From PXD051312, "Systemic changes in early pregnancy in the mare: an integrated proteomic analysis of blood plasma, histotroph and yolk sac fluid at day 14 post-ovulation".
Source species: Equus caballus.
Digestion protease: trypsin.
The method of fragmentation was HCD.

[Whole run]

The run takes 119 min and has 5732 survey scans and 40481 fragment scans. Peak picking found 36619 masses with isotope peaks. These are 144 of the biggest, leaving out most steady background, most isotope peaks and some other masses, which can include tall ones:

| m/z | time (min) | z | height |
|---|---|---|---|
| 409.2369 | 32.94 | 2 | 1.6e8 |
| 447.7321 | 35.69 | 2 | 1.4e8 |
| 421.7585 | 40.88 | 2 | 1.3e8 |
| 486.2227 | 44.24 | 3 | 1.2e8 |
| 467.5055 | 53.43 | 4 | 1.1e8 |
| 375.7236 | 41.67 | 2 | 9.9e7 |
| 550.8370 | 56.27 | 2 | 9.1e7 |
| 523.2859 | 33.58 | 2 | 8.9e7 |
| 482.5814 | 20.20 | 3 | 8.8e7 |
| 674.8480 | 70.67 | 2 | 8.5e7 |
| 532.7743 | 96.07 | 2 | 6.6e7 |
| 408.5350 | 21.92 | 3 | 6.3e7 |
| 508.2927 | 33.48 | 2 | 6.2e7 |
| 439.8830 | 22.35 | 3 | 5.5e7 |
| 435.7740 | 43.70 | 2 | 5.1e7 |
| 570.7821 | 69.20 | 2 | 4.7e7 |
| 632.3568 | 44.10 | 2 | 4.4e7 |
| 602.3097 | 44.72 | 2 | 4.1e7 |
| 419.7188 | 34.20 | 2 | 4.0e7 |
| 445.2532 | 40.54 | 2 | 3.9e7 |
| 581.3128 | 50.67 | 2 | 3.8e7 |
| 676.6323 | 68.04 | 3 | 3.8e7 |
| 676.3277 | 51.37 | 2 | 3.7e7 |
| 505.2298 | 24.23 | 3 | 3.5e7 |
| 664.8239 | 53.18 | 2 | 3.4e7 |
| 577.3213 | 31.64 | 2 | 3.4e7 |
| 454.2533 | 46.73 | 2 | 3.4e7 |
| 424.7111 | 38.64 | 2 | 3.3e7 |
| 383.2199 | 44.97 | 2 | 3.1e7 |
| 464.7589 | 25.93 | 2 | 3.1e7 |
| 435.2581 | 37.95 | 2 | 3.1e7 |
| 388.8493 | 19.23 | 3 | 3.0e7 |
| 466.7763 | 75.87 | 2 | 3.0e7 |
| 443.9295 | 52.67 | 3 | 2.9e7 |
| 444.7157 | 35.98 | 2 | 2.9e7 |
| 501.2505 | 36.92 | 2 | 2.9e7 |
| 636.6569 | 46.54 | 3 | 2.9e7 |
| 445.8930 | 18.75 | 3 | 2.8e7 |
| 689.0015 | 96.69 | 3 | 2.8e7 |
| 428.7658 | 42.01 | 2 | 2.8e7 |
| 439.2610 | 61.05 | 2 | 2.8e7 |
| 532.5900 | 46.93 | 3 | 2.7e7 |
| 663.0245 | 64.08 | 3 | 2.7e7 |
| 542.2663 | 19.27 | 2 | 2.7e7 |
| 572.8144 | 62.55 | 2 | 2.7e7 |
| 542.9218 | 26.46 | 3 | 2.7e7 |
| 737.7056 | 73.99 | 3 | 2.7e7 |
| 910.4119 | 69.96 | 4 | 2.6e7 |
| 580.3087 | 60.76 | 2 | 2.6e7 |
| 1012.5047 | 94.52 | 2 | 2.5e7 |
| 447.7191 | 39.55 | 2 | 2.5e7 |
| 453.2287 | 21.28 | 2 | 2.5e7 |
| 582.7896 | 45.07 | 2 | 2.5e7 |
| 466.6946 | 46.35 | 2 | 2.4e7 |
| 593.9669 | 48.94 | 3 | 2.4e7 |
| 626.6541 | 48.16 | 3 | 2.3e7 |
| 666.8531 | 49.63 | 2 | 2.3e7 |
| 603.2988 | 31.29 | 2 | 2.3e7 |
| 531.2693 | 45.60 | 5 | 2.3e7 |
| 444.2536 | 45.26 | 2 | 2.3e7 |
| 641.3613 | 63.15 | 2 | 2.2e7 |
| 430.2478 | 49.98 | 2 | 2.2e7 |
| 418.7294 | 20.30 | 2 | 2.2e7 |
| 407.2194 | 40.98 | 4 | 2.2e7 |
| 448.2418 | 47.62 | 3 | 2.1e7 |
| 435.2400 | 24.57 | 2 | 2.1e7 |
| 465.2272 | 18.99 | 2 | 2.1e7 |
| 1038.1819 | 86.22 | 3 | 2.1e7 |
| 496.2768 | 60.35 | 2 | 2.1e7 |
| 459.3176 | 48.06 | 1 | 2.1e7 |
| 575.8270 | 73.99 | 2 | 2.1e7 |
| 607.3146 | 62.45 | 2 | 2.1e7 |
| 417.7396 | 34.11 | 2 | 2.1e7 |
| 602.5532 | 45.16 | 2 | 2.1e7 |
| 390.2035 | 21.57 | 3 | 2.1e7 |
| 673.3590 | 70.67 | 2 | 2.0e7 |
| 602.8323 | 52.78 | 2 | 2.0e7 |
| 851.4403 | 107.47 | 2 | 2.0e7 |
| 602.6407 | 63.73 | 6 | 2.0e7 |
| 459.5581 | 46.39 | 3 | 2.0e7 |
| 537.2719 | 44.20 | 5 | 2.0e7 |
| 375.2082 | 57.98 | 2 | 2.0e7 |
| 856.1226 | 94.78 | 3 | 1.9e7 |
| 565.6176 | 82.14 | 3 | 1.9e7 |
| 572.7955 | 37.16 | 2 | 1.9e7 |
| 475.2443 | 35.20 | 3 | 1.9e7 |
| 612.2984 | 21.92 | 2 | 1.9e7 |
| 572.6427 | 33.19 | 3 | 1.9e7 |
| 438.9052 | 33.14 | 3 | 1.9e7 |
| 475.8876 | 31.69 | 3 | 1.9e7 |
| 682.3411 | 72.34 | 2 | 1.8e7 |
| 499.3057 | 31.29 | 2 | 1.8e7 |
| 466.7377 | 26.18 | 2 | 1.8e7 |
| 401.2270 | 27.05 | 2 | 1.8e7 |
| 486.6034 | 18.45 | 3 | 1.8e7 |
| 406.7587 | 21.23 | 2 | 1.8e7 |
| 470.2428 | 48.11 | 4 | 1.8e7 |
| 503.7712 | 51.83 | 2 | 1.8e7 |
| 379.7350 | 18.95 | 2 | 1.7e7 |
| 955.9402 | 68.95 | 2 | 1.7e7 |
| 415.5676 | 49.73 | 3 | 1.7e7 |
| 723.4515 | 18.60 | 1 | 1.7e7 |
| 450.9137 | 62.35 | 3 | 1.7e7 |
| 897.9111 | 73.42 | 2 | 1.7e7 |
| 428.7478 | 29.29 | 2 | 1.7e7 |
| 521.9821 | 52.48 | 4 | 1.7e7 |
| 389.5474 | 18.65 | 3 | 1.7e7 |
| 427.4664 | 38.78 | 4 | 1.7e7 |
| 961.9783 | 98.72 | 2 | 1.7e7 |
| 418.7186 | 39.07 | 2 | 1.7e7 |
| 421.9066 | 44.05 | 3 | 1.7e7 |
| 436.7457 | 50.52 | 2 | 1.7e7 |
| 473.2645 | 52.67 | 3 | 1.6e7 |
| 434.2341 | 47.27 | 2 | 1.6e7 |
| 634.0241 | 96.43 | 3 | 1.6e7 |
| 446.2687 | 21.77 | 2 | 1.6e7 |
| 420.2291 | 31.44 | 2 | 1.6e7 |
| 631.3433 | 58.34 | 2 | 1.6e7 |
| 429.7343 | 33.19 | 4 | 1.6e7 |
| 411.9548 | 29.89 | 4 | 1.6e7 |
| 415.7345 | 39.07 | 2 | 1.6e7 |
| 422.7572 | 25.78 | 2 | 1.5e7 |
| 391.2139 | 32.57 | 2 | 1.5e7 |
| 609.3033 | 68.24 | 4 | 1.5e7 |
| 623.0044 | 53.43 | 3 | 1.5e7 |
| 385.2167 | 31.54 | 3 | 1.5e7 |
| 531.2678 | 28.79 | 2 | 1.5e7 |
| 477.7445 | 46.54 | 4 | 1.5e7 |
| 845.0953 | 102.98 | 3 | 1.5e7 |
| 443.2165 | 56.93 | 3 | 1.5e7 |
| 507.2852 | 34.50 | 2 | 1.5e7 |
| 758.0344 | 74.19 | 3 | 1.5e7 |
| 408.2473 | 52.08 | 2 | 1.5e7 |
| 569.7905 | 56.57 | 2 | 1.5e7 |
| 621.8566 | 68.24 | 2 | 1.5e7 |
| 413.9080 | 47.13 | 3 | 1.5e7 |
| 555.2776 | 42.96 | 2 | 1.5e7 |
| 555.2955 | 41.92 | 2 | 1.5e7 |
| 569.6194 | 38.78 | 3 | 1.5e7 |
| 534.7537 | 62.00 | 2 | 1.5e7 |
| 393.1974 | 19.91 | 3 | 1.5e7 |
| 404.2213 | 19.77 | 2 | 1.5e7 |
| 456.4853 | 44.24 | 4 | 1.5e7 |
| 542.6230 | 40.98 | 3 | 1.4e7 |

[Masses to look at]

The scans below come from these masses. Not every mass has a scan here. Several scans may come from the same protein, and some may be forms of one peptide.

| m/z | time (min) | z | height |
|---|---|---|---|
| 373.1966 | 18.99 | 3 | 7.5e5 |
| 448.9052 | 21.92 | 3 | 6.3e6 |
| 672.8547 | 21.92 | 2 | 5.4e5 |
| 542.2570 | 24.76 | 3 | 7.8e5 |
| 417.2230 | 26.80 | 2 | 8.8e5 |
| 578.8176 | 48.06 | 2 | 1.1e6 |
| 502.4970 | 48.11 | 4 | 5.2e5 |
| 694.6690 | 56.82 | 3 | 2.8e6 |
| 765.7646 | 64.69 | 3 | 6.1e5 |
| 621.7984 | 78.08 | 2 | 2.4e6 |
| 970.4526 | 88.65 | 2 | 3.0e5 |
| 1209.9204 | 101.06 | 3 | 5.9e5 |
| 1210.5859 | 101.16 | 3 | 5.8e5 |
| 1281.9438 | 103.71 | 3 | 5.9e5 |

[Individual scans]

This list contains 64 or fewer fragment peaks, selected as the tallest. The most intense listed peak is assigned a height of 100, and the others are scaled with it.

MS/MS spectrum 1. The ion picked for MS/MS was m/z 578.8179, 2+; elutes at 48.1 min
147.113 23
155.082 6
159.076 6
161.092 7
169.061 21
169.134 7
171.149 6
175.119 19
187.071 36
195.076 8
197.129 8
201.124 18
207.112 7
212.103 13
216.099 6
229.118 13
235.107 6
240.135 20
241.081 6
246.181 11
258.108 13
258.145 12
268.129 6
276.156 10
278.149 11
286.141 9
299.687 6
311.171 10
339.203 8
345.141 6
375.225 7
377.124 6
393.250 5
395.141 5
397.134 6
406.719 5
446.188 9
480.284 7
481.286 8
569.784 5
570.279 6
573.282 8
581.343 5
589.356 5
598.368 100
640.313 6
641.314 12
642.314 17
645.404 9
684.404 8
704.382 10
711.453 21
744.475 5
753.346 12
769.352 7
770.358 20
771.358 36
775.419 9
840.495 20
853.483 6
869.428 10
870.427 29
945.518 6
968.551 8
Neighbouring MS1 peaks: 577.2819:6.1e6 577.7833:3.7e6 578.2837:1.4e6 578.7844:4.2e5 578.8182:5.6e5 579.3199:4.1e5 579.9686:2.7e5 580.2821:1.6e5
Fragment annotation:
- 161.092: a2
- 175.119: y1
- 299.687: y5^2
- 311.171: int. PVN
- 345.141: int. SQE
- 446.188: b4
- 581.343: y5-17
- 598.368: y5
- 711.453: y6
- 840.495: y7
- 968.551: y8
ID: TSQEIPVNIR
Match confidence: very high, 99%
Lower-ranked matches: none found

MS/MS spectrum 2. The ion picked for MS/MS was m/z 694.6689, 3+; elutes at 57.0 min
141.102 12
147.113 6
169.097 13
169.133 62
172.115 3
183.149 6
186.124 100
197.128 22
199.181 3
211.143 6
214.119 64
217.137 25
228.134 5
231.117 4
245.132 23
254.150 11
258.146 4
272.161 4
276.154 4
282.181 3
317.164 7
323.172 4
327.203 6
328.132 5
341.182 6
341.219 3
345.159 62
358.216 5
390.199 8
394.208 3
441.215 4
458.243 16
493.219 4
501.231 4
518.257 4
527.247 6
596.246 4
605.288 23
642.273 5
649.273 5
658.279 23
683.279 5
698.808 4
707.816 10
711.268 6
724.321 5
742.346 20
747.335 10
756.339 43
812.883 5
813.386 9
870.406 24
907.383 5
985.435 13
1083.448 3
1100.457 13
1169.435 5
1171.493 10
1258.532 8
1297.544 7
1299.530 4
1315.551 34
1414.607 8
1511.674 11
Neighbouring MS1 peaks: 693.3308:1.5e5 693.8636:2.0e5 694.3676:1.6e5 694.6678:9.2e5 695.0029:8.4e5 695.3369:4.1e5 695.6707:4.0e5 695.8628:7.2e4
Fragment annotation:
- 147.113: y1
- 169.133: int. PV-28
- 183.149: int. LP-28
- 186.124: a2
- 197.128: int. PV
- 211.143: int. LP
- 214.119: b2
- 217.137: int. ML-28
- 231.117: int. VM
- 245.132: int. ML
- 254.150: int. PVG
- 258.146: y2-18
- 276.154: y2
- 317.164: a3
- 328.132: b3-17
- 341.182: int. PVGS
- 345.159: b3
- 358.216: int. MLL
- 390.199: y3
- 441.215: b4-17
- 458.243: b4
- 493.219: y9^2
- 501.231: y4-17
- 518.257: y4
- 527.247: int. PVGSAD
- 605.288: y5
- 649.273: y13-18^2
- 658.279: y13^2
- 698.808: y14-18^2
- 707.816: y14^2
- 742.346: y6
- 747.335: y15-18^2
- 756.339: y15^2
- 812.883: y16^2
- 813.386: y7
- 870.406: y8
- 985.435: y9
- 1100.457: y10
- 1171.493: y11
- 1258.532: y12
- 1297.544: y13-18
- 1315.551: y13
- 1414.607: y14
- 1511.674: y15
ID: NVMLLPVGSADDGAHSQNEK
Match confidence: very high, 99%
Lower-ranked matches: none found

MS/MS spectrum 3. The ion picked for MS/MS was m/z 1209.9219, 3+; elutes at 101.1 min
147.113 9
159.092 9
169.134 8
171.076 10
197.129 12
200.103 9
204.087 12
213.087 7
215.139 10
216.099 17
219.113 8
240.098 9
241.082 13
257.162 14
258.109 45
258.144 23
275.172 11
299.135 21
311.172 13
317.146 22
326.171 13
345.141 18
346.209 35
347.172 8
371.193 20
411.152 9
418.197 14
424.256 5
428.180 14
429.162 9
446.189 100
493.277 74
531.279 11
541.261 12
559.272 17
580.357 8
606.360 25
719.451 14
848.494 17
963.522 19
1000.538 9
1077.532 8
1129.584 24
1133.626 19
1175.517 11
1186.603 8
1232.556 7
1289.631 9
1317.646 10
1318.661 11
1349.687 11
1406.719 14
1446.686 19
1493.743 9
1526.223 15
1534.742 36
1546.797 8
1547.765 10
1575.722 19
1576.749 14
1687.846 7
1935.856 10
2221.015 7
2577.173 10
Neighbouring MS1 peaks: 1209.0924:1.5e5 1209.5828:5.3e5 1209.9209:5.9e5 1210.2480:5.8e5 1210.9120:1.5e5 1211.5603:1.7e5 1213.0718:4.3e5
Fragment annotation:
- 147.113: y1
- 169.134: int. PV-28
- 171.076: b2-18
- 197.129: int. PV
- 200.103: int. AQ
- 216.099: int. SQ
- 219.113: int. FA
- 240.098: int. QE-18
- 257.162: y2-18
- 258.109: int. QE
- 258.144: y2-17
- 275.172: y2
- 299.135: b3-18
- 311.172: int. PVN
- 317.146: b3
- 345.141: int. SQE
- 346.209: y3
- 347.172: int. FAQ
- 371.193: int. QEI
- 418.197: a4
- 424.256: int. IPVN
- 428.180: b4-18
- 429.162: b4-17
- 446.189: b4
- 493.277: y4
- 531.279: a5
- 541.261: b5-18
- 559.272: b5
- 580.357: int. PVNIR
- 606.360: y5
- 719.451: y6
- 848.494: y7
- 963.522: y8
- 1133.626: y10
- 1349.687: y12
- 1406.719: y13
- 1493.743: y14
- 1526.223: y27-17^2
- 1534.742: y27^2
- 1687.846: b14
- 2221.015: b19
ID: TSQEIPVNIRFC[Carbamidomethyl]LEGMEESGSEGLDELIFAQK selected as M+1
Match confidence: very high, 99%
Lower-ranked matches: none found

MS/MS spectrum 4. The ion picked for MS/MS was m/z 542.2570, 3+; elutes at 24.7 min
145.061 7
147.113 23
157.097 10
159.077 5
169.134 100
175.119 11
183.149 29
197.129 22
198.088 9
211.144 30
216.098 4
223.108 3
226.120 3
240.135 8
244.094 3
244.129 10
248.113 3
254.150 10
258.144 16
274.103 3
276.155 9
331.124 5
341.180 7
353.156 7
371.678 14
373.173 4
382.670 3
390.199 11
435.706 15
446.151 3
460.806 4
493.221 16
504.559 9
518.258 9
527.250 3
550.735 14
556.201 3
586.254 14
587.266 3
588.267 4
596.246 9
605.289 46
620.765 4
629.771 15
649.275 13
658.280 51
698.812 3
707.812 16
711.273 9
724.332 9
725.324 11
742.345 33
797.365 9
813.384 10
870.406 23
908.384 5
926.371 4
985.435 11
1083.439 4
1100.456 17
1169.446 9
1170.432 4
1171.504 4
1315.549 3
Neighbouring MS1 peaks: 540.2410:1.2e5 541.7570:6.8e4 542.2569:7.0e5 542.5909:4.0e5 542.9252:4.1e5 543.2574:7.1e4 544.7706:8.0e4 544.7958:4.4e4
Relative to scan 2, this peptide measures about 457.24 Da lighter. Recurring here: that scan's y8, y9, y9^2, y10, y11, y13, y13^2 and y14^2.
Fragment annotation:
- 145.061: int. GS
- 147.113: y1
- 157.097: int. VG
- 159.077: int. SA
- 169.134: int. PV-28
- 183.149: a2
- 197.129: int. PV
- 198.088: int. SQ-18
- 211.144: b2
- 216.098: int. SQ
- 226.120: int. VGS-18
- 244.094: int. NE
- 244.129: int. VGS
- 254.150: int. PVG
- 258.144: y2-18
- 274.103: int. SAD
- 276.155: y2
- 331.124: int. GSAD
- 341.180: int. PVGS
- 353.156: int. HSQ
- 371.678: y6^2
- 373.173: y3-17
- 390.199: y3
- 435.706: y8^2
- 493.221: y9^2
- 504.559: y15^3
- 518.258: y4
- 527.250: int. PVGSAD
- 550.735: y10^2
- 586.254: y11^2
- 588.267: y5-17
- 605.289: y5
- 620.765: y12-18^2
- 629.771: y12^2
- 649.275: y13-18^2
- 658.280: y13^2
- 698.812: y14-18^2
- 707.812: y14^2
- 724.332: y6-18
- 725.324: y6-17
- 742.345: y6
- 813.384: y7
- 870.406: y8
- 985.435: y9
- 1083.439: y10-17
- 1100.456: y10
- 1171.504: y11
- 1315.549: y13
ID: LPVGSADDGAHSQNEK
Match confidence: very high, 99%
Lower-ranked matches: none found

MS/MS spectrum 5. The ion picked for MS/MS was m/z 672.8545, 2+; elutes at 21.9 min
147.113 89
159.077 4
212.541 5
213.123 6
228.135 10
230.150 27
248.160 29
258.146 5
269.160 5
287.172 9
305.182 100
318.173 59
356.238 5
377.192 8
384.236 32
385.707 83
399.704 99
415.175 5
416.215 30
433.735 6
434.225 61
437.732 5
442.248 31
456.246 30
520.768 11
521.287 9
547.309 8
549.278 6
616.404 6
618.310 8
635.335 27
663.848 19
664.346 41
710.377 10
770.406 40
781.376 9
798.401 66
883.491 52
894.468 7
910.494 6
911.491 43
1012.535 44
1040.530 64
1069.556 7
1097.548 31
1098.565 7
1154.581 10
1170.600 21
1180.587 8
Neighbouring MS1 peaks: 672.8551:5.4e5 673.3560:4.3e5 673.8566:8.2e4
Fragment annotation:
- 147.113: y1
- 159.077: int. GT
- 228.135: b2
- 230.150: y2-18
- 248.160: y2
- 287.172: y3-18
- 305.182: y3
- 318.173: b5^2
- 356.238: a3
- 384.236: b3
- 399.704: b6^2
- 415.175: int. HNY
- 416.215: y4-18
- 434.225: y4
- 456.246: b7^2
- 520.768: b8^2
- 547.309: y5
- 549.278: b9^2
- 618.310: b5-17
- 635.335: b5
- 663.848: prec-18^2
- 664.346: prec-17^2
- 710.377: y6
- 770.406: a6
- 781.376: b6-17
- 798.401: b6
- 883.491: a7
- 911.491: b7
- 1012.535: a8
- 1040.530: b8
- 1069.556: a9
- 1097.548: b9
- 1180.587: b10-18
ID: LNRHNYIEGTK
Match confidence: very high, 99%
Lower-ranked matches: none found

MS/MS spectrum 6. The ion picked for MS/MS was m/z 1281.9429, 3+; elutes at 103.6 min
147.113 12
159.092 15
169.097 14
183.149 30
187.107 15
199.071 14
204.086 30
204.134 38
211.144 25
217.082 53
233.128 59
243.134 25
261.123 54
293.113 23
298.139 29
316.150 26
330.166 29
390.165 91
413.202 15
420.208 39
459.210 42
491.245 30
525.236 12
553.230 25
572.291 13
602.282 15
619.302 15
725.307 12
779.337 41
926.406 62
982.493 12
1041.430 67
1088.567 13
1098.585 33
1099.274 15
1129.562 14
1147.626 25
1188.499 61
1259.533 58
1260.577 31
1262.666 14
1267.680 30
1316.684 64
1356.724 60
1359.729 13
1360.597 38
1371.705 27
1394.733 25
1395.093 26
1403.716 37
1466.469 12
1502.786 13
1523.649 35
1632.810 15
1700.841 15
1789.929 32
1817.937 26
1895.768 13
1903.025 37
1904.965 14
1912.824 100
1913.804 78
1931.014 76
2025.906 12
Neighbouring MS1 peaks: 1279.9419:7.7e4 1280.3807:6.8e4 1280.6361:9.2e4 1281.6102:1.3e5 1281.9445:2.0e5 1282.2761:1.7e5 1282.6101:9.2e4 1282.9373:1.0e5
Fragment annotation:
- 147.113: y1
- 183.149: int. LP-28
- 187.107: y2-17
- 199.071: b2-18
- 204.134: y2
- 211.144: int. LP
- 217.082: b2
- 233.128: int. PY-28
- 243.134: int. EI
- 261.123: int. PY
- 293.113: int. YE
- 316.150: y3-17
- 330.166: b3
- 390.165: y7^2
- 420.208: y4
- 459.210: b4
- 491.245: y5
- 553.230: int. PYEY
- 572.291: b5
- 602.282: y6-17
- 619.302: y6
- 779.337: y7
- 926.406: y8
- 1041.430: y9
- 1088.567: b9
- 1188.499: y10
- 1259.533: y11
- 1316.684: b11
- 1360.597: y12
- 1403.716: b12
- 1502.786: b13
- 1523.649: y13
- 1700.841: b15-18
- 1789.929: a16
- 1817.937: b16
- 1895.768: y16-17
- 1903.025: a17
- 1912.824: y16
- 1931.014: b17
- 2025.906: y17
ID: SEIELFVNRLDSVESVLPYEYTAFDFC[Carbamidomethyl]QASEGK selected as M+1
Match confidence: very high, 99%
Lower-ranked matches: none found

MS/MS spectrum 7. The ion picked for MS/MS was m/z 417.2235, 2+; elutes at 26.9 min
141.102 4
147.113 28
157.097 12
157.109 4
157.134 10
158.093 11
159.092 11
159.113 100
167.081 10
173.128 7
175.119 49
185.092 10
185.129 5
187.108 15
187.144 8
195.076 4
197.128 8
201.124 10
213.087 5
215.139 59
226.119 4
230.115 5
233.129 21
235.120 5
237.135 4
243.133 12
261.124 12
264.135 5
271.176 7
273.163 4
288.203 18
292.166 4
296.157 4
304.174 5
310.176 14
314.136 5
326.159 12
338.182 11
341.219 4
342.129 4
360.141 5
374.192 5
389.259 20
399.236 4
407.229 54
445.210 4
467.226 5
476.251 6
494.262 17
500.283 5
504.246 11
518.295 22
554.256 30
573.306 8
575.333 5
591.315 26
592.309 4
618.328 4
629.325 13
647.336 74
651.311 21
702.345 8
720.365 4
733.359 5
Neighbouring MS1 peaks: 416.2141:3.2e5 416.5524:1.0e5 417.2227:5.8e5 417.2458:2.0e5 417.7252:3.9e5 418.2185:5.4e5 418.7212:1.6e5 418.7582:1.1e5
Fragment annotation:
- 147.113: y1
- 215.139: a2
- 243.133: b2
- 292.166: y2-18
- 296.157: y5^2
- 310.176: y2
- 314.136: int. EPS
- 407.229: y3
- 445.210: int. PSPY
- 476.251: y4-18
- 494.262: y4
- 573.306: y5-18
- 591.315: y5
- 702.345: y6-18
ID: IEPSPYK
Match confidence: very high, 98%
Lower-ranked matches: none found

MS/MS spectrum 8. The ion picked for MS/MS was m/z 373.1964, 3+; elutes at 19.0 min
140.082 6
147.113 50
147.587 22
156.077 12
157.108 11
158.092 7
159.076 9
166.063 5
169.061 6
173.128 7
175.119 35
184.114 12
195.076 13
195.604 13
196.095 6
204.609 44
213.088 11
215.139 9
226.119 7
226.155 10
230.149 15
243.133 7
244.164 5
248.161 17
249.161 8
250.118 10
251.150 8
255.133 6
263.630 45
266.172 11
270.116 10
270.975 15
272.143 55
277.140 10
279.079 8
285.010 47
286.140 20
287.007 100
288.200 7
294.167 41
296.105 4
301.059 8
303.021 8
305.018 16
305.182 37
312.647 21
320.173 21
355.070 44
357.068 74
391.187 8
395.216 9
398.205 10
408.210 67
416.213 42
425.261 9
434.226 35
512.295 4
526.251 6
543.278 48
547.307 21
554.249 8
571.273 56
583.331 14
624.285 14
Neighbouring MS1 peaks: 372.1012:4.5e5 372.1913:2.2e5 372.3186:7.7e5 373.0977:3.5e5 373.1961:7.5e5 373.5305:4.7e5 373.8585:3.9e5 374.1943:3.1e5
Relative to scan 5, the neutral mass is about 227.13 Da lighter. The peaks in common include scan 5's y1, y2, y3, y4 and y5. Shifted by that mass, divided by the ion's charge: scan 5's b5 to 408.210 (b3 here), b5^2 to 204.609 (b3^2 here), b6 to 571.273 (b4 here), b6^2 to 286.140 (b4^2 here).
Fragment annotation:
- 147.113: y1
- 147.587: b2^2
- 159.076: int. GT
- 195.604: b3-18^2
- 196.095: b3-17^2
- 204.609: b3^2
- 215.139: int. IE-28
- 230.149: y2-18
- 243.133: int. IE
- 248.161: y2
- 266.172: a2
- 277.140: b2-17
- 286.140: b4^2
- 294.167: b2
- 305.182: y3
- 391.187: b3-17
- 408.210: b3
- 416.213: y4-18
- 434.226: y4
- 543.278: a4
- 547.307: y5
- 554.249: b4-17
- 571.273: b4
ID: RHNYIEGTK
Match confidence: very high, 99%
Lower-ranked matches: none found

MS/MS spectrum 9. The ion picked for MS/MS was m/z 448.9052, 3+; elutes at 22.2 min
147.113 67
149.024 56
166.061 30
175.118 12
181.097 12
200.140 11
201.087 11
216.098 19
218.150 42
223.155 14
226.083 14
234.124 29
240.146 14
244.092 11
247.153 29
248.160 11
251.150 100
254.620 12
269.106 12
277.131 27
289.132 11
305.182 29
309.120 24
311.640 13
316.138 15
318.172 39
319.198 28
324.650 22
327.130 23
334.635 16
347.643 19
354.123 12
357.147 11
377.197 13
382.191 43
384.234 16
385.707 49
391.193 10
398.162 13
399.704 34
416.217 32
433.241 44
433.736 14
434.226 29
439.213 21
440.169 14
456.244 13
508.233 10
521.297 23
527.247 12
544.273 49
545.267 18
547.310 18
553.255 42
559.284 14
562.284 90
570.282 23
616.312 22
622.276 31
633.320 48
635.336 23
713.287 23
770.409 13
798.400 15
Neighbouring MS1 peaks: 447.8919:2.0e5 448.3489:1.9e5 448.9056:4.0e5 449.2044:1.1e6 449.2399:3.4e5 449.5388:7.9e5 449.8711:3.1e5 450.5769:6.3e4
The same neutral mass as scan 5, in a different charge state and at about the same time. Recurring here: that scan's b6, b6^2, b7^2, y1, y2, y3, y4 and y5.
Fragment annotation:
- 147.113: y1
- 200.140: a2
- 248.160: y2
- 305.182: y3
- 318.172: b5^2
- 384.234: b3
- 391.193: b6-17^2
- 399.704: b6^2
- 416.217: y4-18
- 434.226: y4
- 456.244: b7^2
- 521.297: b4
- 547.310: y5
- 616.312: y10^2
- 635.336: b5
- 770.409: a6
- 798.400: b6
ID: LNRHNYIEGTK
Match confidence: very high, 99%
Lower-ranked matches: none found
Apparently also in the isolation window: IHMGNC[Carbamidomethyl]AENTAK [z=3] - y2 218.150, b2 251.150, y3 319.198, b3 382.191, y4 433.241, b4 439.213, b5 553.255, y5 562.284, y6 633.320, b6 713.287

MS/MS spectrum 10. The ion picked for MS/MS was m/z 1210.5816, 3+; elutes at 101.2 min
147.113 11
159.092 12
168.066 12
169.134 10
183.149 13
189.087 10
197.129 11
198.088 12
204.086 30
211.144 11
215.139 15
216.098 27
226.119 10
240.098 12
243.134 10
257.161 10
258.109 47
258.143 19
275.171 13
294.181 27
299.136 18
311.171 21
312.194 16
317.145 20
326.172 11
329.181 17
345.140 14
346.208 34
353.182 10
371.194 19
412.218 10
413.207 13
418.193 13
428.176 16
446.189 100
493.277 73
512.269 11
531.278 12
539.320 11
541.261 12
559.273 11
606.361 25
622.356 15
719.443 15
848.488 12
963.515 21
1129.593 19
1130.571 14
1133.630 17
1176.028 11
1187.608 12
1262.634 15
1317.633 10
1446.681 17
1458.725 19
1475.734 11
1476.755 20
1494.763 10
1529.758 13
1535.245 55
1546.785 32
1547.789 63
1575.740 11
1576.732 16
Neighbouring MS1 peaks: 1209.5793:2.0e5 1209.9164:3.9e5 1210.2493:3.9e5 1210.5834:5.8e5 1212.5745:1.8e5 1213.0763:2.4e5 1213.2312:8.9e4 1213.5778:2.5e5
Fragment annotation:
- 147.113: y1
- 169.134: int. PV-28
- 183.149: int. IP-28
- 189.087: b2
- 197.129: int. PV
- 198.088: int. SQ-18
- 211.144: int. IP
- 215.139: int. EI-28
- 216.098: int. SQ
- 240.098: int. QE-18
- 243.134: int. EI
- 257.161: y2-18
- 258.109: int. QE
- 258.143: y2-17
- 275.171: y2
- 299.136: b3-18
- 317.145: b3
- 329.181: y3-17
- 345.140: int. SQE
- 346.208: y3
- 353.182: int. QEI-18
- 371.194: int. QEI
- 418.193: a4
- 428.176: b4-18
- 446.189: b4
- 493.277: y4
- 531.278: a5
- 541.261: b5-18
- 559.273: b5
- 606.361: y5
- 719.443: y6
- 848.488: y7
- 963.515: y8
- 1133.630: y10
- 1475.734: y14-18
- 1535.245: y27^2
ID: TSQEIPVN[Deamidated]IRFC[Carbamidomethyl]LEGMEESGSEGLDELIFAQK selected as M+2
Match confidence: high, 90%
Lower-ranked matches: none found

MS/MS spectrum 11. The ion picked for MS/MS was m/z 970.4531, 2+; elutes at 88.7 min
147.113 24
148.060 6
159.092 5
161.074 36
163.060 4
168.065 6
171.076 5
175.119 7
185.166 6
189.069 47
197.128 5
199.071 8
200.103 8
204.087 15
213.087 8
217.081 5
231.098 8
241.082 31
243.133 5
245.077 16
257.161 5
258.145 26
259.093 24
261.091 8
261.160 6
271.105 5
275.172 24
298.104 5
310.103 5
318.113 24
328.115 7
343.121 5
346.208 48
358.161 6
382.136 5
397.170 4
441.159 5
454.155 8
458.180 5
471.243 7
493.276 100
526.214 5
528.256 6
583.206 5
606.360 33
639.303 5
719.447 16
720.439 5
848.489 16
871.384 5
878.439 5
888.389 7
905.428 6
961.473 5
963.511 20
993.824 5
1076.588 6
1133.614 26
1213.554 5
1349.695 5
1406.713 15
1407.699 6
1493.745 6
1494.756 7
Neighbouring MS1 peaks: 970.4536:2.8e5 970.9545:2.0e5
Fragment annotation:
- 147.113: y1
- 161.074: a2
- 189.069: b2
- 199.071: int. ES-18
- 200.103: int. AQ
- 217.081: int. ES
- 231.098: int. EE-28
- 241.082: int. EE-18
- 243.133: int. EL
- 245.077: int. DE
- 257.161: y2-18
- 258.145: y2-17
- 259.093: int. EE
- 261.091: int. ME
- 261.160: int. IF
- 275.172: y2
- 318.113: b3
- 346.208: y3
- 358.161: int. LDE
- 471.243: int. LDEL
- 493.276: y4
- 606.360: y5
- 719.447: y6
- 848.489: y7
- 963.511: y8
- 1076.588: y9
- 1133.614: y10
- 1349.695: y12
- 1406.713: y13
- 1493.745: y14
- 1494.756: y14 13C
ID: GMEESGSEGLDELIFAQK
Match confidence: very high, 99%
Lower-ranked matches: none found

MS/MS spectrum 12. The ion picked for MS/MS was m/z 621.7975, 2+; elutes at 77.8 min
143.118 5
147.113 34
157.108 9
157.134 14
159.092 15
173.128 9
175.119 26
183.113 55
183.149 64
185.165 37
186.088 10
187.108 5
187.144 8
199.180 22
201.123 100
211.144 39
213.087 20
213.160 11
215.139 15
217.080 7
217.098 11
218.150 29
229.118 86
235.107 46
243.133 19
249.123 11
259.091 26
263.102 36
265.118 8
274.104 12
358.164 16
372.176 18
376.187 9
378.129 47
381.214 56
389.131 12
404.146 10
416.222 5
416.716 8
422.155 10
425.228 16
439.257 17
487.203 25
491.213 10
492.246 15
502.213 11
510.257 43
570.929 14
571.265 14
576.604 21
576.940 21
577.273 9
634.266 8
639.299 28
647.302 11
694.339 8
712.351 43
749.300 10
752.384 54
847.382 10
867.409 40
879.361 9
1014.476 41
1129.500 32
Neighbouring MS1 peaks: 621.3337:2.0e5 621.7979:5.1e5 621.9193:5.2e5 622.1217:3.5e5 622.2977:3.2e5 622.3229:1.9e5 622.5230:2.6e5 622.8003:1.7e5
Fragment annotation:
- 147.113: y1
- 201.123: a2
- 218.150: y2
- 229.118: b2
- 358.164: int. DLE
- 372.176: int. LEE
- 376.187: b3
- 378.129: int. DFD
- 381.214: y3
- 404.146: int. EEY-18
- 422.155: int. EEY
- 487.203: int. DLEE
- 491.213: b4
- 492.246: y4-18
- 510.257: y4
- 639.299: y5
- 752.384: y6
- 867.409: y7
- 1014.476: y8
- 1129.500: y9
ID: IDFDLEEYAK
Match confidence: very high, 99%
Lower-ranked matches: none found

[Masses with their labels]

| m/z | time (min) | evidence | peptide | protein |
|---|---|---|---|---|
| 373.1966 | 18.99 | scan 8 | RHNYIEGTK | CNDP2 |
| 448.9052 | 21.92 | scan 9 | LNRHNYIEGTK | CNDP2 |
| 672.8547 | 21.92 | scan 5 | LNRHNYIEGTK | CNDP2 |
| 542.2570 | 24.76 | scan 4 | LPVGSADDGAHSQNEK | CNDP2 |
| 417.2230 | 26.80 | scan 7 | IEPSPYK | TM9SF2 |
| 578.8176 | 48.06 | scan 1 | TSQEIPVNIR | CNDP2 |
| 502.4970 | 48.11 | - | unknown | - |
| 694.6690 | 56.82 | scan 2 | NVMLLPVGSADDGAHSQNEK | CNDP2 |
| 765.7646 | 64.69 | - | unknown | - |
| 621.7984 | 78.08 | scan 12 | IDFDLEEYAK | CNDP2 |
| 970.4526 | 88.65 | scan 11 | GMEESGSEGLDELIFAQK | CNDP2 |
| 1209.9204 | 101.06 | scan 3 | TSQEIPVNIRFC[Carbamidomethyl]LEGMEESGSEGLDELIFAQK selected as M+1 | CNDP2 |
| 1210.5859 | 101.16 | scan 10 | TSQEIPVN[Deamidated]IRFC[Carbamidomethyl]LEGMEESGSEGLDELIFAQK selected as M+2 | CNDP2 |
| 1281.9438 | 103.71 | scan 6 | SEIELFVNRLDSVESVLPYEYTAFDFC[Carbamidomethyl]QASEGK selected as M+1 | TM9SF2 |

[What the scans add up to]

- Scans 1, 2, 3, 4, 5, 8, 9, 10, 11 and 12: 8 peptides of Cytosolic non-specific dipeptidase (CNDP2, F7B5P1). These scans cover residues 150-181, 280-289 and 431-461 of its 475 residues.
- Scans 6 and 7: 2 peptides of Transmembrane 9 superfamily member (TM9SF2, A0A3Q2KZ08). These scans cover residues 58-90 and 105-111 of its 670 residues.